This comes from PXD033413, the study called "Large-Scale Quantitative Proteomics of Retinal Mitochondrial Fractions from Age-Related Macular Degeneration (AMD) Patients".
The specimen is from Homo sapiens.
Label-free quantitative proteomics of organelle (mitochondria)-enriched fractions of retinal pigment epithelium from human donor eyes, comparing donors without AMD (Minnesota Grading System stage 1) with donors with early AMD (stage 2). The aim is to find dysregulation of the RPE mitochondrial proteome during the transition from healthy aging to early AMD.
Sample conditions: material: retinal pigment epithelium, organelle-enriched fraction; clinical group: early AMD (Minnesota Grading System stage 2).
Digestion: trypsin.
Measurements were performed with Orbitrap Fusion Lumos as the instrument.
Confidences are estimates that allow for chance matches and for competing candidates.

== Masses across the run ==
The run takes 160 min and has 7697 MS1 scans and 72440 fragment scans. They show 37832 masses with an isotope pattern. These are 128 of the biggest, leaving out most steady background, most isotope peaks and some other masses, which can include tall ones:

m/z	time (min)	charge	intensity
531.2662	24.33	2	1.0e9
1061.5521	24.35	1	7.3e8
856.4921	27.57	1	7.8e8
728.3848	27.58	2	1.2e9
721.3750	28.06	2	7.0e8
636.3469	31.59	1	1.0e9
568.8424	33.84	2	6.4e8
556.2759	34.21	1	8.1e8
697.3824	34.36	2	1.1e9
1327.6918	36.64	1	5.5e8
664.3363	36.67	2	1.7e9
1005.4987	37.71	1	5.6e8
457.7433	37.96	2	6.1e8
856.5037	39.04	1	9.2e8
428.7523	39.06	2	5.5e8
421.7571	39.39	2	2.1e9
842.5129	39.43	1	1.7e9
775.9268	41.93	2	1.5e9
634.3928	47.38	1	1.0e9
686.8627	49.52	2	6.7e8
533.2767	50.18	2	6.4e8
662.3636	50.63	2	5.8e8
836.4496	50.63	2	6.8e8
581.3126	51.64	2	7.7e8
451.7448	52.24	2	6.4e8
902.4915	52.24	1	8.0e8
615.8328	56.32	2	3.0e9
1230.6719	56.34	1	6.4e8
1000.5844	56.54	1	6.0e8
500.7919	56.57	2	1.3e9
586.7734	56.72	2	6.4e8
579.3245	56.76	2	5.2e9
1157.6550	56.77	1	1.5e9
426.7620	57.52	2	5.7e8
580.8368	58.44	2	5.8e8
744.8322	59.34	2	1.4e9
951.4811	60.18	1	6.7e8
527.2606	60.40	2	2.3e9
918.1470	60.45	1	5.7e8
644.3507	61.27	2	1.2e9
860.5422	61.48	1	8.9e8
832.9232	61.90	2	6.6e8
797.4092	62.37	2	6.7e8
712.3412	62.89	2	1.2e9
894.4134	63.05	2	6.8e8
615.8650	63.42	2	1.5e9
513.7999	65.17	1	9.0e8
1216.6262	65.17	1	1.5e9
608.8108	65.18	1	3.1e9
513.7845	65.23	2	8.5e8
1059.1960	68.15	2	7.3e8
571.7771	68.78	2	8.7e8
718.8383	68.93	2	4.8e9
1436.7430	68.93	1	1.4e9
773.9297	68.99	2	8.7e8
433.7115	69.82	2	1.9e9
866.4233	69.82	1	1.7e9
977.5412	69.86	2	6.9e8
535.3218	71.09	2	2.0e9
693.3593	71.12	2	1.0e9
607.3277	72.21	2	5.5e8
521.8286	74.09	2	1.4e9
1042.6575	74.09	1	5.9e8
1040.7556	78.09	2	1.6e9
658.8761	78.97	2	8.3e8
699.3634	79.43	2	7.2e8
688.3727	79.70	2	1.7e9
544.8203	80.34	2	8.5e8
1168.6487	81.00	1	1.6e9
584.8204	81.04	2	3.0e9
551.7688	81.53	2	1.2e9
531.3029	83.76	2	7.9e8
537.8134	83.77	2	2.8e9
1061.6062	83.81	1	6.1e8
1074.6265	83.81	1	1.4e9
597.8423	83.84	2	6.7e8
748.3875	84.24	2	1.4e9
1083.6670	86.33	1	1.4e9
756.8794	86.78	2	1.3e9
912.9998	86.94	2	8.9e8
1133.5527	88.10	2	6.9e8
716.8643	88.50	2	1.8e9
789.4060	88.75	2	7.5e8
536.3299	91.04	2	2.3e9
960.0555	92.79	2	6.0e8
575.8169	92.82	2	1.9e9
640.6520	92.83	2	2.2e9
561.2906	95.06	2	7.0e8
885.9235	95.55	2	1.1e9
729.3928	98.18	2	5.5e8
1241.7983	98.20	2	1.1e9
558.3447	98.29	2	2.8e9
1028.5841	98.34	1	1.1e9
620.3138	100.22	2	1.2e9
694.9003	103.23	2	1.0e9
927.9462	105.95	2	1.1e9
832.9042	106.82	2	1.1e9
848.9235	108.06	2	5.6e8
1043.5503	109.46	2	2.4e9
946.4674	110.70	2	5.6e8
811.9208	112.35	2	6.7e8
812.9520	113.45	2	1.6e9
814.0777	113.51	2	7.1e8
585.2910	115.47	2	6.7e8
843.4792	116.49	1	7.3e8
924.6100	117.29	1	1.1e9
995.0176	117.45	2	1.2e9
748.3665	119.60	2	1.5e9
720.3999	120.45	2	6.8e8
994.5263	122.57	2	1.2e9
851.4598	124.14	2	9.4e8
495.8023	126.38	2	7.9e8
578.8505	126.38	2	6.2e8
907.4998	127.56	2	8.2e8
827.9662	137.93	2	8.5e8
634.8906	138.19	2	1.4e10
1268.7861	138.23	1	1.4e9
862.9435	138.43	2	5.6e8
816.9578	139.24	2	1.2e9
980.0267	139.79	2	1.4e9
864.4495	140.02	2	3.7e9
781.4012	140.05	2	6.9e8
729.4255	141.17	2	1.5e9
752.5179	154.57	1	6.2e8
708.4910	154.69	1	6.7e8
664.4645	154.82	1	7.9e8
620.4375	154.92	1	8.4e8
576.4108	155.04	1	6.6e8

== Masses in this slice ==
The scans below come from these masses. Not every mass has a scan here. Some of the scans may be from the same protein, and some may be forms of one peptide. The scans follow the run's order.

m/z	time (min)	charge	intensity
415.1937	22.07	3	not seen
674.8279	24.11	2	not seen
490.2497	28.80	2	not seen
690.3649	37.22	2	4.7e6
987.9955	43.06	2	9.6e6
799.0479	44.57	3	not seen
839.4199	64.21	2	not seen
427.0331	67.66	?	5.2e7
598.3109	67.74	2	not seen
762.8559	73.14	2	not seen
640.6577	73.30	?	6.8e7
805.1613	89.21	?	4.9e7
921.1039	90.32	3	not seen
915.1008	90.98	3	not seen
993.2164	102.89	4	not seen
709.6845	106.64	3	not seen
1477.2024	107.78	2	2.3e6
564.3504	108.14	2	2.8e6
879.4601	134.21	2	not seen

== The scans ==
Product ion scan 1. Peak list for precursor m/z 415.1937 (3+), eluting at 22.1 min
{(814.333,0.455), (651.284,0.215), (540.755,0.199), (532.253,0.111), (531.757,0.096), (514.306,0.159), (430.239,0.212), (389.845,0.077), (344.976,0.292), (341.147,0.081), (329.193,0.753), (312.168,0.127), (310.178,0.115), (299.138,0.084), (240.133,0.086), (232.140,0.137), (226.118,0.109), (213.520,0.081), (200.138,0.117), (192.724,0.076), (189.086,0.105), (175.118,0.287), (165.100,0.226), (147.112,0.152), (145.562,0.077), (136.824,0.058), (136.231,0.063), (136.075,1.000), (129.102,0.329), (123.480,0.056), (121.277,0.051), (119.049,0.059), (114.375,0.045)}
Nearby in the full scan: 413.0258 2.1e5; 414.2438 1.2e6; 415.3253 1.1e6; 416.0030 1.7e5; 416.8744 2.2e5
Assigned peaks: 136.08 Imm-Y | 165.10 y3²⁺ | 175.12 y1 | 232.14 y2 | 299.14 a2 | 312.17 y3-NH3 | 329.19 y3 | 430.24 y4 | 540.76 y9²⁺ | 814.33 b6
Assignment: YYRDTDTPGR - 99%

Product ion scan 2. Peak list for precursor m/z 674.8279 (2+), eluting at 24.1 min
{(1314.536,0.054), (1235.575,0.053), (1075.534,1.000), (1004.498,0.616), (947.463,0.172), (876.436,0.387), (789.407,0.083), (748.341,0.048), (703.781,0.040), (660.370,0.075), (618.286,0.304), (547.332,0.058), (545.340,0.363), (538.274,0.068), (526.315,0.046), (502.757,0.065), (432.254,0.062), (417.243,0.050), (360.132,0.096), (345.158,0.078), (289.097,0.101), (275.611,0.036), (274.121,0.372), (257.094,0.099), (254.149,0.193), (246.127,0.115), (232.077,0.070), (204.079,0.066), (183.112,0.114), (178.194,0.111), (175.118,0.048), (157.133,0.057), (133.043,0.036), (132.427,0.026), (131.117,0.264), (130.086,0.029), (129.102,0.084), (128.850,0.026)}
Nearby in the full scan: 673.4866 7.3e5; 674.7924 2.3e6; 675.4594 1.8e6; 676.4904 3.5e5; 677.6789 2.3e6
Assigned peaks: 129.10 y1-H2O | 130.09 y1-NH3 | 133.04 Imm-C(cam) | 204.08 internal C[+57.0215]A-CO | 232.08 internal C[+57.0215]A | 246.13 a2 | 274.12 b2 | 289.10 internal C[+57.0215]AG | 345.16 b3 | 360.13 internal C[+57.0215]AGA | 432.25 y3 | 502.76 y9²⁺ | 538.27 y10²⁺ | 545.34 y4 | 618.29 y11²⁺ | 660.37 y5 | 789.41 y6 | 876.44 y7 | 947.46 y8 | 1004.50 y9 | 1075.53 y10 | 1235.58 y11
Assignment: LC[+57.0215]AGASEDIREK - 99%

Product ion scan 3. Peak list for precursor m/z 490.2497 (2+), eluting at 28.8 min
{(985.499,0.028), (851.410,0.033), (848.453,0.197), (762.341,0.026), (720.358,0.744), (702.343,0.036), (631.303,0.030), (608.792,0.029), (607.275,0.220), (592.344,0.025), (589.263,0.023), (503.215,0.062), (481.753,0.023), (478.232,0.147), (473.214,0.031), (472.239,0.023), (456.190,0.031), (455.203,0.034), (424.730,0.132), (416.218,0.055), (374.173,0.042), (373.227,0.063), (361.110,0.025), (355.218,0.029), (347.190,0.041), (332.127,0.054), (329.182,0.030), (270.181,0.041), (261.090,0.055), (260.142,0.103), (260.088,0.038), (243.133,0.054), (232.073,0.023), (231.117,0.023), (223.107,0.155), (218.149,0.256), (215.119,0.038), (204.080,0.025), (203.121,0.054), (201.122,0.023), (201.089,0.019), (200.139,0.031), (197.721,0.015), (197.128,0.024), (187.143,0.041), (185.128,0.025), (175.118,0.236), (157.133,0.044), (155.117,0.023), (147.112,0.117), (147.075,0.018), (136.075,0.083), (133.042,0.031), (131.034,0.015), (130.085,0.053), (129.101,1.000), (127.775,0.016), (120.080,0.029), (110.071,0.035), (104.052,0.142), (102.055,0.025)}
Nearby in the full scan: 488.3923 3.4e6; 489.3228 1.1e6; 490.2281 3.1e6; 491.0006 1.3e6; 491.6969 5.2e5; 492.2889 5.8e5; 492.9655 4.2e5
Assigned peaks: 102.06 Imm-E | 104.05 Imm-M | 129.10 y1-H2O | 130.09 y1-NH3 | 147.11 y1 | 200.14 y2-H2O | 201.12 y2-NH3 | 218.15 y2 | 243.13 internal LE | 260.14 b2 | 261.09 internal EM | 329.18 y3-H2O | 332.13 internal MEA | 347.19 y3 | 355.22 b3-H2O | 373.23 b3 | 374.17 internal LEM | 416.22 y7-NH3²⁺ | 424.73 y7²⁺ | 478.23 y4 | 503.22 internal LEME | 589.26 y5-H2O | 607.28 y5 | 702.34 y6-H2O | 720.36 y6 | 762.34 b6 | 848.45 y7
Assignment: MKLEMEAK - 99%

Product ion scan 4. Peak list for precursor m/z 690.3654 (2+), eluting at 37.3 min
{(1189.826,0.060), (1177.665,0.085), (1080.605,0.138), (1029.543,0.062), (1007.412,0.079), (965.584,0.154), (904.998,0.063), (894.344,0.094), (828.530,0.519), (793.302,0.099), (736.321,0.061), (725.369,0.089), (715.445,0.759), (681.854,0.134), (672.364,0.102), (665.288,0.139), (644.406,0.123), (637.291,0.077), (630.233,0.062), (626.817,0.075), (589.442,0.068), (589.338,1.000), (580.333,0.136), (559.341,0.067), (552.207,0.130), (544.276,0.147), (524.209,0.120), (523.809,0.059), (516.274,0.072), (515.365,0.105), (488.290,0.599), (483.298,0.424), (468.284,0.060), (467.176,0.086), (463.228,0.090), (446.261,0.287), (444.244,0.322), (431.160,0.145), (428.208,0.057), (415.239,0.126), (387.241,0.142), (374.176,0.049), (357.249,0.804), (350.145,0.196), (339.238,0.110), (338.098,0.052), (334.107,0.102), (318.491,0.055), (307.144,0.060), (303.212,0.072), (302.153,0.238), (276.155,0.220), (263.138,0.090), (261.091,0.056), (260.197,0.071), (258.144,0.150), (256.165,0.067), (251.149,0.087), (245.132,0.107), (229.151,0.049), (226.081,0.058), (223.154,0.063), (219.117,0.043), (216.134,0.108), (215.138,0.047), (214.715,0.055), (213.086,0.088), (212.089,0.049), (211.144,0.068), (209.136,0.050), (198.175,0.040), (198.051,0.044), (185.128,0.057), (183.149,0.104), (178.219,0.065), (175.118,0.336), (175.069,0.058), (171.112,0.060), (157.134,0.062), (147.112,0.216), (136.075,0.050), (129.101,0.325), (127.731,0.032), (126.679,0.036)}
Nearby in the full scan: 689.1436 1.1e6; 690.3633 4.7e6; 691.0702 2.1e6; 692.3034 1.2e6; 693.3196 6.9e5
Assigned peaks: 175.07 a2 | 175.12 y1 | 303.21 y2 | 350.15 internal PDH | 463.23 internal PDHL | 483.30 y8²⁺ | 515.37 y4 | 524.21 a5 | 552.21 b5 | 580.33 y10-H2O²⁺ | 589.34 y10²⁺ | 637.29 a6 | 644.41 y5 | 665.29 b6 | 681.85 parent-NH3²⁺ | 715.45 y6 | 736.32 b7 | 828.53 y7 | 965.58 y8 | 1080.61 y9 | 1177.67 y10
Assignment: SDPDHLAELVKR - 99%
Probably mixed in: ENELTYYC[+57.0215]C[+57.0215]K, 2+, precursor 690.28. Ions: 147.11 y1 | 307.14 y2 | 467.18 y3 | 630.23 y4 | 793.30 y5 | 894.34 y6

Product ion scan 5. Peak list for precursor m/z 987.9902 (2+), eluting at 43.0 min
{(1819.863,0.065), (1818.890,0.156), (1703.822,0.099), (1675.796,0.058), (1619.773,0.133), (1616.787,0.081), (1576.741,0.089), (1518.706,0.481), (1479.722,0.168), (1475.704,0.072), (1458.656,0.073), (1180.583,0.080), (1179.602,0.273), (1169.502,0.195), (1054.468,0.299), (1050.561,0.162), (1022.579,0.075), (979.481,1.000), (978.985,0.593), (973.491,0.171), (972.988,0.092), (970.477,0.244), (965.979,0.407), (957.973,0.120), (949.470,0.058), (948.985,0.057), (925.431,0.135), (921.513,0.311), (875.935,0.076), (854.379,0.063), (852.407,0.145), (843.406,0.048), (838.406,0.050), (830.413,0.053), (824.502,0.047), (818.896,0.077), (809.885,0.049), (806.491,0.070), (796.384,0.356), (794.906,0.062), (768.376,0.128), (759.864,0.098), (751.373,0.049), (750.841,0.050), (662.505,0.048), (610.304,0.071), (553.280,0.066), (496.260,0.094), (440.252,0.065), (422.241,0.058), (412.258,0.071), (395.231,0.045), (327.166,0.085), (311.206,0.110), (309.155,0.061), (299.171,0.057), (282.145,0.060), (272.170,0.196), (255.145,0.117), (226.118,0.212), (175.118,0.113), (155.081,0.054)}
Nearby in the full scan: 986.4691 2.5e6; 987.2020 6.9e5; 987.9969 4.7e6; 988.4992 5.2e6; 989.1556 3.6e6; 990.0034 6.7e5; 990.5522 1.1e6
Assigned peaks: 155.08 b2 | 175.12 y1 | 226.12 b3 | 255.15 y2-NH3 | 272.17 y2 | 412.26 a5 | 422.24 b5-H2O | 440.25 b5 | 496.26 y4 | 553.28 y5 | 610.30 y6 | 759.86 y13-NH3²⁺ | 768.38 y13²⁺ | 796.38 y7 | 806.49 b8 | 809.89 y14-H2O²⁺ | 818.90 y14²⁺ | 843.41 b16-H2O²⁺ | 852.41 b16²⁺ | 921.51 b9 | 925.43 y8 | 978.99 parent-H2O²⁺ | 979.48 parent-NH3²⁺ | 1050.56 b10 | 1054.47 y9 | 1169.50 y10 | 1179.60 b11 | 1479.72 b14 | 1518.71 y13-NH3 | 1616.79 b15 | 1619.77 y14-NH3 | 1703.82 b16
Assignment: GPALTPIRDEEWGGHSPR - 99%

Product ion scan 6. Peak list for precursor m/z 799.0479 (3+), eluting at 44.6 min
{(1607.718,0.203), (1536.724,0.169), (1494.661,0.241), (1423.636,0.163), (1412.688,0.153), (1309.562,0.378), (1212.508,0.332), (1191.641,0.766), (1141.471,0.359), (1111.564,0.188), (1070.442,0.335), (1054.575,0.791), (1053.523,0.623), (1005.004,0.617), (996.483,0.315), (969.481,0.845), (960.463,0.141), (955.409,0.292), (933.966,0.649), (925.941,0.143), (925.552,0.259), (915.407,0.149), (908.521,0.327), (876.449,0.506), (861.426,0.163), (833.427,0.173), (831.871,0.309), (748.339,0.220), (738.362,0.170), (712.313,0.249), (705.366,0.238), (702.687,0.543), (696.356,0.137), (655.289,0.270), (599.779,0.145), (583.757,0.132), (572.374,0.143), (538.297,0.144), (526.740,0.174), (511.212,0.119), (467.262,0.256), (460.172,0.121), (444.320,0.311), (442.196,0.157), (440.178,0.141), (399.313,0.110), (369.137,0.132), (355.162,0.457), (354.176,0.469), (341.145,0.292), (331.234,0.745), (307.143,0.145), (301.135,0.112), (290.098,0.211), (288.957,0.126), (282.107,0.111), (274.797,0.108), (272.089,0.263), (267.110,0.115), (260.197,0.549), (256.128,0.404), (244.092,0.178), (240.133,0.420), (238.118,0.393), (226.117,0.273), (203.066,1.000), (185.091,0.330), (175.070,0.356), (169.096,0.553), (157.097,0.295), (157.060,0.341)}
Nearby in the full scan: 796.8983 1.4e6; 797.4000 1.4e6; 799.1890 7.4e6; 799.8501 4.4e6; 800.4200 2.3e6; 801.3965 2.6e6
Assigned peaks: 157.10 internal SP-CO | 169.10 internal PA | 175.07 a2 | 185.09 internal SP | 203.07 b2 | 226.12 internal QP | 238.12 internal SPA-H2O | 240.13 internal PAA | 256.13 internal SPA | 260.20 y2 | 267.11 internal HE | 272.09 b3-H2O | 290.10 b3 | 331.23 y3 | 354.18 internal QPQ | 355.16 internal EQP | 369.14 b4-H2O | 440.18 b5-H2O | 442.20 internal PAADS | 444.32 y4 | 467.26 internal PQQI | 511.21 b6-H2O | 538.30 internal PQQIA | 572.37 y5 | 702.69 y20³⁺ | 876.45 y16²⁺ | 908.52 y8-NH3 | 925.55 y8 | 933.97 y17²⁺ | 960.46 y18-H2O²⁺ | 969.48 y18²⁺ | 996.48 y19-NH3²⁺ | 1005.00 y19²⁺ | 1053.52 y20²⁺ | 1054.58 y9 | 1191.64 y10
Assignment: SDSPAADSDASSLHEQPQQIAIK - 99%

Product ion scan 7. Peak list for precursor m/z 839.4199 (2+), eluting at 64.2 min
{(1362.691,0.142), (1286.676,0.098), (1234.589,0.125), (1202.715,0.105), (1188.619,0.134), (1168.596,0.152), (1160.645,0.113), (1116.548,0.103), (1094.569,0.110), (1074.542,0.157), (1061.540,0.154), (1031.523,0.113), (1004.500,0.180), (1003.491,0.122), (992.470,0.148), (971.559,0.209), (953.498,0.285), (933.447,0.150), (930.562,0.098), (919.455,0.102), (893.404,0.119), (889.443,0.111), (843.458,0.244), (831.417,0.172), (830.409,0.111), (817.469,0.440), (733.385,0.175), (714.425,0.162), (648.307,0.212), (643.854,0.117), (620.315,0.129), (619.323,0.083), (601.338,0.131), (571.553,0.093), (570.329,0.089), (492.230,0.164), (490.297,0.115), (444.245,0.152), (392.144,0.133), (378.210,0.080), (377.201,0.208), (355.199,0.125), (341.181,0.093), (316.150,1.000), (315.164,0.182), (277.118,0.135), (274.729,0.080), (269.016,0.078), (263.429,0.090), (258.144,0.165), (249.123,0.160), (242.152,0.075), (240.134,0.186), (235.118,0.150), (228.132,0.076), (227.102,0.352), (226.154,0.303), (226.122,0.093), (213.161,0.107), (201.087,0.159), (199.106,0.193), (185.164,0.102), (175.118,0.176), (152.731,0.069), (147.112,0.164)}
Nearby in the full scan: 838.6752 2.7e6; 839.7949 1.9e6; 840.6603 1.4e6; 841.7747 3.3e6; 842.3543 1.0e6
Assigned peaks: 201.09 y2-H2O | 249.12 a2 | 277.12 b2 | 316.15 y3 | 341.18 internal DPK | 355.20 internal EKP | 392.14 b3 | 444.25 y4 | 643.85 y11²⁺ | 830.41 parent-H2O²⁺ | 893.40 b7 | 992.47 b8 | 1061.54 y9 | 1234.59 b10 | 1362.69 b11
Assignment: FEDPKFEVIEKPQ[+0.9840]A - 95%

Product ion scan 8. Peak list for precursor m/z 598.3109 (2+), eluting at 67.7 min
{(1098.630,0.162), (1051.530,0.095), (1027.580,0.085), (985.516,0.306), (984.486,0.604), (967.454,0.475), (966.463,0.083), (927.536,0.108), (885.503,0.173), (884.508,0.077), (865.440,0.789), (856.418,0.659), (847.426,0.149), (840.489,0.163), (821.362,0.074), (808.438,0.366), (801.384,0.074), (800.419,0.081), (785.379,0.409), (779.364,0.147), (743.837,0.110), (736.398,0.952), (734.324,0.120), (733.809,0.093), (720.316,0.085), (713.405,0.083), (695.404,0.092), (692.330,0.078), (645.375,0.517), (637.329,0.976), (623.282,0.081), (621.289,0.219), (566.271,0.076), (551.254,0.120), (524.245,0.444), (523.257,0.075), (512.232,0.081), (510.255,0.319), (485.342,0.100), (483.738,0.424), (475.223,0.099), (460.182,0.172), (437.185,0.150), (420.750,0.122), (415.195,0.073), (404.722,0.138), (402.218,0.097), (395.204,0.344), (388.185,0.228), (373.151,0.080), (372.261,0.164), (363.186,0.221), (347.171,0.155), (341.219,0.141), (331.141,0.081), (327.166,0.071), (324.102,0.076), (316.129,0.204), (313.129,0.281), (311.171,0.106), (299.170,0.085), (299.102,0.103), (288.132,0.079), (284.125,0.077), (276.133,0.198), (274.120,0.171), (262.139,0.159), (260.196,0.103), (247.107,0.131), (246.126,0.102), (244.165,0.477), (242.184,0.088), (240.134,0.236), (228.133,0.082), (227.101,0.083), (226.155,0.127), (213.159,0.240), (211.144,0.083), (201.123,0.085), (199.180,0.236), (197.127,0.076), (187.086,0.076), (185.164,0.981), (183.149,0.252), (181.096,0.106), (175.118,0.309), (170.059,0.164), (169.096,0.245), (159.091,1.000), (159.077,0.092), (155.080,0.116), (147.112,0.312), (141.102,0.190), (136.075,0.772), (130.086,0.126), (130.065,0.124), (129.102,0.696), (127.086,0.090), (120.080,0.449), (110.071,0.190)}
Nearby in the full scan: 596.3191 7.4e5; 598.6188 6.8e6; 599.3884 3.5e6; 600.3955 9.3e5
Assigned peaks: 129.10 y1-H2O | 130.09 y1-NH3 | 136.08 Imm-Y | 147.11 y1 | 226.16 y2-H2O | 244.17 y2 | 247.11 a2 | 372.26 y3 | 388.19 b3 | 404.72 y6²⁺ | 485.34 y4 | 523.26 a4 | 551.25 b4 | 645.38 y5 | 808.44 y6
Assignment: [-17.0265]-QYLYC[+57.0215]LKPK - 99%

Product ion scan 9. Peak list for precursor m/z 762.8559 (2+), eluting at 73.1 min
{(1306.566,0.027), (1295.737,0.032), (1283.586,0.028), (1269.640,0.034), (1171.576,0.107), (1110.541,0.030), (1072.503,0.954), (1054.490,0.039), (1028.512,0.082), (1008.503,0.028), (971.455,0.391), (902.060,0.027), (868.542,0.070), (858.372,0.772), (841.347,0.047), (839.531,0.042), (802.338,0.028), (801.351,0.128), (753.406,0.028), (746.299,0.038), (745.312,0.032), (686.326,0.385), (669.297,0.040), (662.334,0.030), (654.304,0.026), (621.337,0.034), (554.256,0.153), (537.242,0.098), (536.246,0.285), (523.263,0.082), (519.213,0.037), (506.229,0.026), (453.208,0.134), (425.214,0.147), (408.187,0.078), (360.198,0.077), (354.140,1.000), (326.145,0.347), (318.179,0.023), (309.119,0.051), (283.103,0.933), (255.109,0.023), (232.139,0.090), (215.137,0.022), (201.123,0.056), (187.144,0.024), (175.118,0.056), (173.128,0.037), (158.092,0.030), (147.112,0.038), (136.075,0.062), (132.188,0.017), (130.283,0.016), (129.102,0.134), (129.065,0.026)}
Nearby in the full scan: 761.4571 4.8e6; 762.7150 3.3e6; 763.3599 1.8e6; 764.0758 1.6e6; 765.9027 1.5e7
Assigned peaks: 136.08 Imm-Y | 158.09 y1-NH3 | 173.13 internal VT-CO | 175.12 y1 | 187.14 internal TL-CO | 201.12 internal VT | 215.14 internal TL | 232.14 y2 | 255.11 a3 | 283.10 b3 | 326.15 a4 | 354.14 b4 | 360.20 y3 | 425.21 a5 | 453.21 b5 | 523.26 y4 | 536.25 b6-H2O | 554.26 b6 | 669.30 y5-NH3 | 686.33 y5 | 801.35 y6 | 841.35 y7-NH3 | 858.37 y7 | 971.46 y8 | 1054.49 y9-H2O | 1072.50 y9 | 1171.58 y10
Assignment: [-17.0265]-QGNAVTLGDYYQGR - 99%

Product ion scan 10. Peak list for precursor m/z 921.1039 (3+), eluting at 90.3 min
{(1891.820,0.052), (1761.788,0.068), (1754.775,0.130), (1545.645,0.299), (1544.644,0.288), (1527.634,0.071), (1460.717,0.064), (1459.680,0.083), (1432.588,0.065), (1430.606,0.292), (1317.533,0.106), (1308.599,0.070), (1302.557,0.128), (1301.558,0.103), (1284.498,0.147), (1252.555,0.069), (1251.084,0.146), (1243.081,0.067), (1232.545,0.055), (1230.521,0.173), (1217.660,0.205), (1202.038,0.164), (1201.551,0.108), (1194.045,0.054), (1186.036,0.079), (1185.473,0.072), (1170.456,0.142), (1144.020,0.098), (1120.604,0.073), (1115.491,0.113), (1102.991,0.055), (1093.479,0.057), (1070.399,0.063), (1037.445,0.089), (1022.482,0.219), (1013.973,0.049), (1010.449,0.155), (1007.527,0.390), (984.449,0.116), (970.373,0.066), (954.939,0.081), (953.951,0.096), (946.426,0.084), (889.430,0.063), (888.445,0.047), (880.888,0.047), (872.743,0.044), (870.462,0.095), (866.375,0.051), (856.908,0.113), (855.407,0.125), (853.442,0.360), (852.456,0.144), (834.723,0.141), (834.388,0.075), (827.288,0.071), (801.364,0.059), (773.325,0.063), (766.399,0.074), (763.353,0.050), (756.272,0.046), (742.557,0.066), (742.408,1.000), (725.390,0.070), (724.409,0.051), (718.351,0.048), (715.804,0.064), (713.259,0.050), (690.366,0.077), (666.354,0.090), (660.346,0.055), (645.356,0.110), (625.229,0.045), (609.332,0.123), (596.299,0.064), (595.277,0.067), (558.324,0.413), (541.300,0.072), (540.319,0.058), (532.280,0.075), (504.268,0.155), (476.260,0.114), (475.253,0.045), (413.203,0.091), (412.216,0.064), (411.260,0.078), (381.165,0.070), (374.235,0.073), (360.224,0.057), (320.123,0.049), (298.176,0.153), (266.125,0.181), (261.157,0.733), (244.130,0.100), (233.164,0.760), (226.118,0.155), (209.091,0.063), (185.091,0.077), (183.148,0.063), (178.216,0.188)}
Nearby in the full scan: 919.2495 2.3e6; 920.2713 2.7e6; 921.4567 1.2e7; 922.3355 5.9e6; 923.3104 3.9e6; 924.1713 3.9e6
Assigned peaks: 185.09 internal PS | 226.12 internal QP | 233.16 a2 | 244.13 y2-NH3 | 261.16 b2 | 266.13 internal HQ | 298.18 internal PSL | 360.22 b3 | 374.24 y3 | 381.17 internal GWH | 412.22 internal PSLN | 475.25 b4 | 476.26 internal PLHQ | 504.27 y9²⁺ | 532.28 b5 | 540.32 y5-H2O | 541.30 y5-NH3 | 558.32 y5 | 596.30 internal PSPSLN | 609.33 y11²⁺ | 645.36 y6 | 660.35 internal PLHQPS | 666.35 y12²⁺ | 715.80 b12²⁺ | 718.35 b6 | 724.41 y7-H2O | 725.39 y7-NH3 | 742.41 y7 | 766.40 y14²⁺ | 801.36 y21³⁺ | 834.39 y22³⁺ | 834.72 y22³⁺ isotope | 852.46 y8-H2O | 853.44 y8-NH3 | 855.41 b7 | 870.46 y8 | 889.43 y16²⁺ | 946.43 b16²⁺ | 953.95 y17²⁺ | 984.45 b8 | 1007.53 y9 | 1010.45 b17²⁺ | 1013.97 y18-NH3²⁺ | 1022.48 y18²⁺ | 1093.48 b19-H2O²⁺ | 1115.49 b9 | 1120.60 y10 | 1144.02 y20²⁺ | 1186.04 b21-NH3²⁺ | 1201.55 y21²⁺ | 1217.66 y11 | 1230.52 b10 | 1251.08 b22²⁺ | 1301.56 b11 | 1302.56 b11 isotope | 1430.61 b12 | 1527.63 b13-NH3 | 1544.64 b13 | 1545.65 b13 isotope | 1754.78 b15 | 1891.82 b16
Assignment: FIVDGWHEMDAENPLHQPSPSLNK - 99%

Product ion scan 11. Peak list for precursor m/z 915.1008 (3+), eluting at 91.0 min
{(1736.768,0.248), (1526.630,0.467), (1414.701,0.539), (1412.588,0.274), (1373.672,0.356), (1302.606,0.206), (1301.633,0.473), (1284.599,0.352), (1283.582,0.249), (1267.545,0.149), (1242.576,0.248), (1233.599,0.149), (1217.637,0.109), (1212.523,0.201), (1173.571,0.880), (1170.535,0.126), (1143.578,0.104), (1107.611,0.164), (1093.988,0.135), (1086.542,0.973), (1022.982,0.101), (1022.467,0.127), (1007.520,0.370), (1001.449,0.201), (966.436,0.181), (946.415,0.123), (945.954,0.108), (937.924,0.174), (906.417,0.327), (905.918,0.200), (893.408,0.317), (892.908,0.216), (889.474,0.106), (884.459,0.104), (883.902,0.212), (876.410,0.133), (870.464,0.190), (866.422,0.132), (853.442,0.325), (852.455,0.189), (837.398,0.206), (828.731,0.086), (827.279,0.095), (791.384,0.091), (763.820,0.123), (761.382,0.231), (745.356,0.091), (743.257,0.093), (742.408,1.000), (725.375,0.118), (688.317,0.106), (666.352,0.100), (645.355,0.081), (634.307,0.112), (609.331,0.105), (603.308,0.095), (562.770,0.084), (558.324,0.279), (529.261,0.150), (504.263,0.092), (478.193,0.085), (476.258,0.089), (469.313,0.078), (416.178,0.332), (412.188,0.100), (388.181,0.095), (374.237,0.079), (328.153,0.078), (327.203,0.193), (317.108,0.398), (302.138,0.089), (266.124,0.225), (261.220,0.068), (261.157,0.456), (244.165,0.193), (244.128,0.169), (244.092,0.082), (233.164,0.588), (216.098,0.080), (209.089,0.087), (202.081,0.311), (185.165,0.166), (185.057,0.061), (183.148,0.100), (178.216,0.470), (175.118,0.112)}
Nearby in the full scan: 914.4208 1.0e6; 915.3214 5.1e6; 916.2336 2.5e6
Relative to scan 10, this peptide measures about 18.01 Da lighter. Shared peaks include scan 10's y6, y7, y8, y9, y9²⁺, y11²⁺, y12²⁺ and y18²⁺. Moved by the same mass: that scan's b7 to 837.40, b8 to 966.44, b10 to 1212.52, b12 to 1412.59, b13 to 1526.63.
Assigned peaks: 233.16 a2 | 244.13 y2-NH3 | 261.16 b2 | 374.24 y3 | 476.26 internal PLHQ | 504.26 y9²⁺ | 558.32 y5 | 609.33 y11²⁺ | 645.36 y6 | 666.35 y12²⁺ | 725.38 y7-NH3 | 742.41 y7 | 763.82 b13²⁺ | 837.40 b7 | 852.46 y8-H2O | 853.44 y8-NH3 | 870.46 y8 | 966.44 b8 | 1001.45 b17²⁺ | 1007.52 y9 | 1022.47 y18²⁺ | 1212.52 b10 | 1412.59 b12 | 1526.63 b13 | 1736.77 b15
Assignment: FIVD[-18.0106]GWHEMDAENPLHQPSPSLNK - 80%

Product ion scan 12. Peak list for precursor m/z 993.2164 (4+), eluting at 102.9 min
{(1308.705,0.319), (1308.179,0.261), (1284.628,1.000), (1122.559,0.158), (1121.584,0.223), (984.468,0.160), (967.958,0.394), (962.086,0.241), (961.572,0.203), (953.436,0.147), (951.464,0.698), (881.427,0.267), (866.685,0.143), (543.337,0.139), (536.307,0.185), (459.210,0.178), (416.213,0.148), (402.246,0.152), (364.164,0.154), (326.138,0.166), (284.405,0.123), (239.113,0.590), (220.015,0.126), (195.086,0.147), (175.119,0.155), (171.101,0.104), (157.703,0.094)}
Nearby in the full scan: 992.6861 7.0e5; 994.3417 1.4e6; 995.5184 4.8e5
Assigned peaks: 175.12 y1 | 239.11 b2 | 364.16 internal PEH | 402.25 y3 | 951.46 y8 | 953.44 b18-NH3²⁺ | 967.96 y17²⁺ | 1121.58 y10 | 1284.63 y11
Assignment: THSDSKPYGPM[+15.9949]SVGLDFSLPGMEHVYGIPEHADNLR - 60%

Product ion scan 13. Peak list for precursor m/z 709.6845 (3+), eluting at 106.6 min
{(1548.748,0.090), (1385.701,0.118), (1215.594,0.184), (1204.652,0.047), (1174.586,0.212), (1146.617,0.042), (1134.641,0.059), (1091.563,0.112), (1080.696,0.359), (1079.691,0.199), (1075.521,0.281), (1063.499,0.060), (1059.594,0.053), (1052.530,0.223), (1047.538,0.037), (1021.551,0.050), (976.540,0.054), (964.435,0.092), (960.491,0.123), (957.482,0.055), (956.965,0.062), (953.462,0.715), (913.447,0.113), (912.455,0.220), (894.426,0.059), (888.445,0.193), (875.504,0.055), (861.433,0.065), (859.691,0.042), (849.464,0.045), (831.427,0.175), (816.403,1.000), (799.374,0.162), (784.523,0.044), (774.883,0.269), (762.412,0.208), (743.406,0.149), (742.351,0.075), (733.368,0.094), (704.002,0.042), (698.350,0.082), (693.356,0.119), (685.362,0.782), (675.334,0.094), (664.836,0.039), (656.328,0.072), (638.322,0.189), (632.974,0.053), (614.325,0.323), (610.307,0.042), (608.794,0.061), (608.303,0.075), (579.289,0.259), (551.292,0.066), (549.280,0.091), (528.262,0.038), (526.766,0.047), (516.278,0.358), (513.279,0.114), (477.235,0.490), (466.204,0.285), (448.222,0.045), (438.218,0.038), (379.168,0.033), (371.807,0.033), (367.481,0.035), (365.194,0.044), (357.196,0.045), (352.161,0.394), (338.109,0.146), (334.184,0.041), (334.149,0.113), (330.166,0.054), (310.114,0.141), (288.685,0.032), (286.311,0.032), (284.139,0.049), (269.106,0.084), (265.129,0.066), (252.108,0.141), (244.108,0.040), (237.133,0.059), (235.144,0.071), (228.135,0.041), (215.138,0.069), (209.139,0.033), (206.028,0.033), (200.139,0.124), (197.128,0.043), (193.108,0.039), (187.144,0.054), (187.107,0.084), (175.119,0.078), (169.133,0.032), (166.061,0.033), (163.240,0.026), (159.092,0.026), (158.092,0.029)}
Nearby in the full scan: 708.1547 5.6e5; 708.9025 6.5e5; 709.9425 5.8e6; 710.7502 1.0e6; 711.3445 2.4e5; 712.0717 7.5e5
Assigned peaks: 158.09 y1-NH3 | 175.12 y1 | 187.11 a2 | 200.14 internal NI-CO | 209.14 internal VH-CO | 228.14 internal NI | 237.13 internal VH | 252.11 internal HN | 269.11 internal HM | 334.15 b3-H2O | 352.16 b3 | 365.19 internal HNI | 448.22 b8-NH3²⁺ | 466.20 b4 | 477.24 y9²⁺ | 513.28 y5 | 526.77 y10²⁺ | 551.29 a5 | 579.29 b5 | 608.30 y11²⁺ | 614.33 y6 | 638.32 y17³⁺ | 656.33 b11²⁺ | 664.84 y12²⁺ | 685.36 y7 | 693.36 y13²⁺ | 742.35 b6 | 774.88 y14²⁺ | 799.37 b7 | 816.40 y8 | 831.43 y15²⁺ | 888.45 y16²⁺ | 912.46 b8 | 953.46 y9 | 1052.53 y10 | 1075.52 b9 | 1174.59 b10 | 1215.59 y11 | 1385.70 y13
Assignment: DVHNIYGLYVHMATAD[-18.0106]GLR - 80%

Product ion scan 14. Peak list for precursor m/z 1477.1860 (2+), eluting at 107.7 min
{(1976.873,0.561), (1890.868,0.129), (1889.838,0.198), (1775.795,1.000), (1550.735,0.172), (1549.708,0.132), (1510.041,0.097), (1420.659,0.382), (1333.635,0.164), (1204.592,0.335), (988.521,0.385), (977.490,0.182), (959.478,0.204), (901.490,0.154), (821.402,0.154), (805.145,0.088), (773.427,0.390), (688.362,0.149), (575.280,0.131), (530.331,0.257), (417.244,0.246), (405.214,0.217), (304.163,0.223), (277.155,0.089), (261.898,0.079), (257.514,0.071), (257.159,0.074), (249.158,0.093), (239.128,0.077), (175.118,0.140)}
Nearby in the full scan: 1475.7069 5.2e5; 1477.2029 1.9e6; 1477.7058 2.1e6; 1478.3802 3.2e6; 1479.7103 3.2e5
Assigned peaks: 175.12 y1 | 249.16 a2 | 277.16 b2 | 304.16 y2 | 405.21 b3 | 417.24 y3 | 530.33 y4 | 575.28 b5-H2O | 688.36 b6-H2O | 773.43 y6 | 821.40 b7 | 901.49 y7 | 959.48 b9-H2O | 977.49 b9 | 988.52 y8 | 1204.59 y10 | 1333.64 y11 | 1420.66 y12 | 1549.71 y13 | 1775.80 y15 | 1889.84 y16 | 1976.87 y17
Assignment: YLQTSLDGVSNPEESESESQGWLLER - 99%

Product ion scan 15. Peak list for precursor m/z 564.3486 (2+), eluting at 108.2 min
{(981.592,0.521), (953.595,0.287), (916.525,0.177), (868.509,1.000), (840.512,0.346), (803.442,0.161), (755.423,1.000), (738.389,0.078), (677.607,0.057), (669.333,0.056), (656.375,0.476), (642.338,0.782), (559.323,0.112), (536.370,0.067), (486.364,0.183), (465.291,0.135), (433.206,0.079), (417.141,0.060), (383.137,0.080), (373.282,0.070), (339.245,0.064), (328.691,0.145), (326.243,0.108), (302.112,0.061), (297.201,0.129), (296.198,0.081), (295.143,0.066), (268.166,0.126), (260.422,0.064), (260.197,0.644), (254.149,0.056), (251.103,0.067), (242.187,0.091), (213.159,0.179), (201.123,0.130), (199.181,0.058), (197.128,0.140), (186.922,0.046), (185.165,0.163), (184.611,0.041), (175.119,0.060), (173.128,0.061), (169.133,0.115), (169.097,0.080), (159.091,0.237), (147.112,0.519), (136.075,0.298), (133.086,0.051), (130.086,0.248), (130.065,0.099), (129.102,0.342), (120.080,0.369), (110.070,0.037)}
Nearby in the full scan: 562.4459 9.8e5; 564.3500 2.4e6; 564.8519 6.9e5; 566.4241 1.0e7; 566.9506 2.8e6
Assigned peaks: 129.10 y1-H2O | 130.09 y1-NH3 | 147.11 y1 | 159.09 Imm-W | 242.19 y2-H2O | 260.20 y2 | 302.11 internal WD | 373.28 y3 | 486.36 y4 | 642.34 b5 | 738.39 b6-NH3 | 755.42 b6 | 840.51 a7 | 868.51 b7 | 953.60 y8-H2O | 981.59 b8
Assignment: RAIWDLILK - 60%; else RGIWELLLK - 10%
Different peptides fit this precursor.

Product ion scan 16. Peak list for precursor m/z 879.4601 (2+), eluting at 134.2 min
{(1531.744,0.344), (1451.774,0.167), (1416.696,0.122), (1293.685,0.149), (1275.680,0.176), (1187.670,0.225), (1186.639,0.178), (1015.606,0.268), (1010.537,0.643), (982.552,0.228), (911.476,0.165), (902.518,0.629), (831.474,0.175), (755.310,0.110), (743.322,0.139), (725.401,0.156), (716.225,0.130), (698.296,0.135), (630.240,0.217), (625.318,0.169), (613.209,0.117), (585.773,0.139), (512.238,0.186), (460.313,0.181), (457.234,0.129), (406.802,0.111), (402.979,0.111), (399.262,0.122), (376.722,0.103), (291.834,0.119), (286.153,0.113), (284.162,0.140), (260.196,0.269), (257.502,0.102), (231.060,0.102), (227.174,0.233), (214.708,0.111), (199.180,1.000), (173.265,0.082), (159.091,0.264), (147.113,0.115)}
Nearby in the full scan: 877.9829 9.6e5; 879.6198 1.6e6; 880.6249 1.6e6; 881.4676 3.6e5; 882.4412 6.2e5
Assigned peaks: 147.11 y1 | 199.18 a2 | 227.17 b2 | 231.06 internal DD | 260.20 y2 | 457.23 b4 | 460.31 y4 | 743.32 b7 | 831.47 y7 | 902.52 y8 | 1015.61 y9 | 1187.67 y11 | 1416.70 y13 | 1531.74 y14
Assignment: LLDDNGN[+0.9840]IAEELSILK - 75%; else LLDDN[+0.9840]GNIAEELSILK - 20%
The peaks do not settle the modification site.

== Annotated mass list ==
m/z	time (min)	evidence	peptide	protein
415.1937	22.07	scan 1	YYRDTDTPGR	PRPH2
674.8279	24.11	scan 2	LC[+57.0215]AGASEDIREK	MYO6
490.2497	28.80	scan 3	MKLEMEAK	MYO6
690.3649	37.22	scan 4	SDPDHLAELVKR	MYO6
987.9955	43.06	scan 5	GPALTPIRDEEWGGHSPR	LSR
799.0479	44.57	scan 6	SDSPAADSDASSLHEQPQQIAIK	MFAP3L
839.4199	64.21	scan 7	FEDPKFEVIEKPQ[+0.9840]A	ATP5PF
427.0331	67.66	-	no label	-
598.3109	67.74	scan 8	[-17.0265]-QYLYC[+57.0215]LKPK	TRAPPC13
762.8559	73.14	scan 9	[-17.0265]-QGNAVTLGDYYQGR	LSR
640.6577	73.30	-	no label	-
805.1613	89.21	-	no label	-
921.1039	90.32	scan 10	FIVDGWHEMDAENPLHQPSPSLNK	HADH
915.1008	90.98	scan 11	FIVD[-18.0106]GWHEMDAENPLHQPSPSLNK (uncertain)	HADH, if the peptide is right
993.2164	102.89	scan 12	THSDSKPYGPM[+15.9949]SVGLDFSLPGMEHVYGIPEHADNLR (uncertain)	GANAB, if the peptide is right
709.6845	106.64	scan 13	DVHNIYGLYVHMATAD[-18.0106]GLR (uncertain)	GANAB, if the peptide is right
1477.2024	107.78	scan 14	YLQTSLDGVSNPEESESESQGWLLER	PRPH2
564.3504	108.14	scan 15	RAIWDLILK (uncertain)	ABCA2, if the peptide is right
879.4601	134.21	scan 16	LLDDNGN[+0.9840]IAEELSILK (site uncertain)	SELENOF

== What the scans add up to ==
- Scans 1 and 14: 2 peptides of Peripherin-2 (PRPH2, P23942). These scans cover residues 140-149 and 285-310 of its 346 residues.
- Scans 2, 3 and 4: 3 peptides of Unconventional myosin-VI (MYO6, Q9UM54). These scans cover residues 251-262, 772-783 and 956-963 of its 1294 residues.
- Scans 5 and 9: 2 peptides of Lipolysis-stimulated lipoprotein receptor (LSR, Q86X29). These scans cover residues 180-193 and 449-466 of its 649 residues.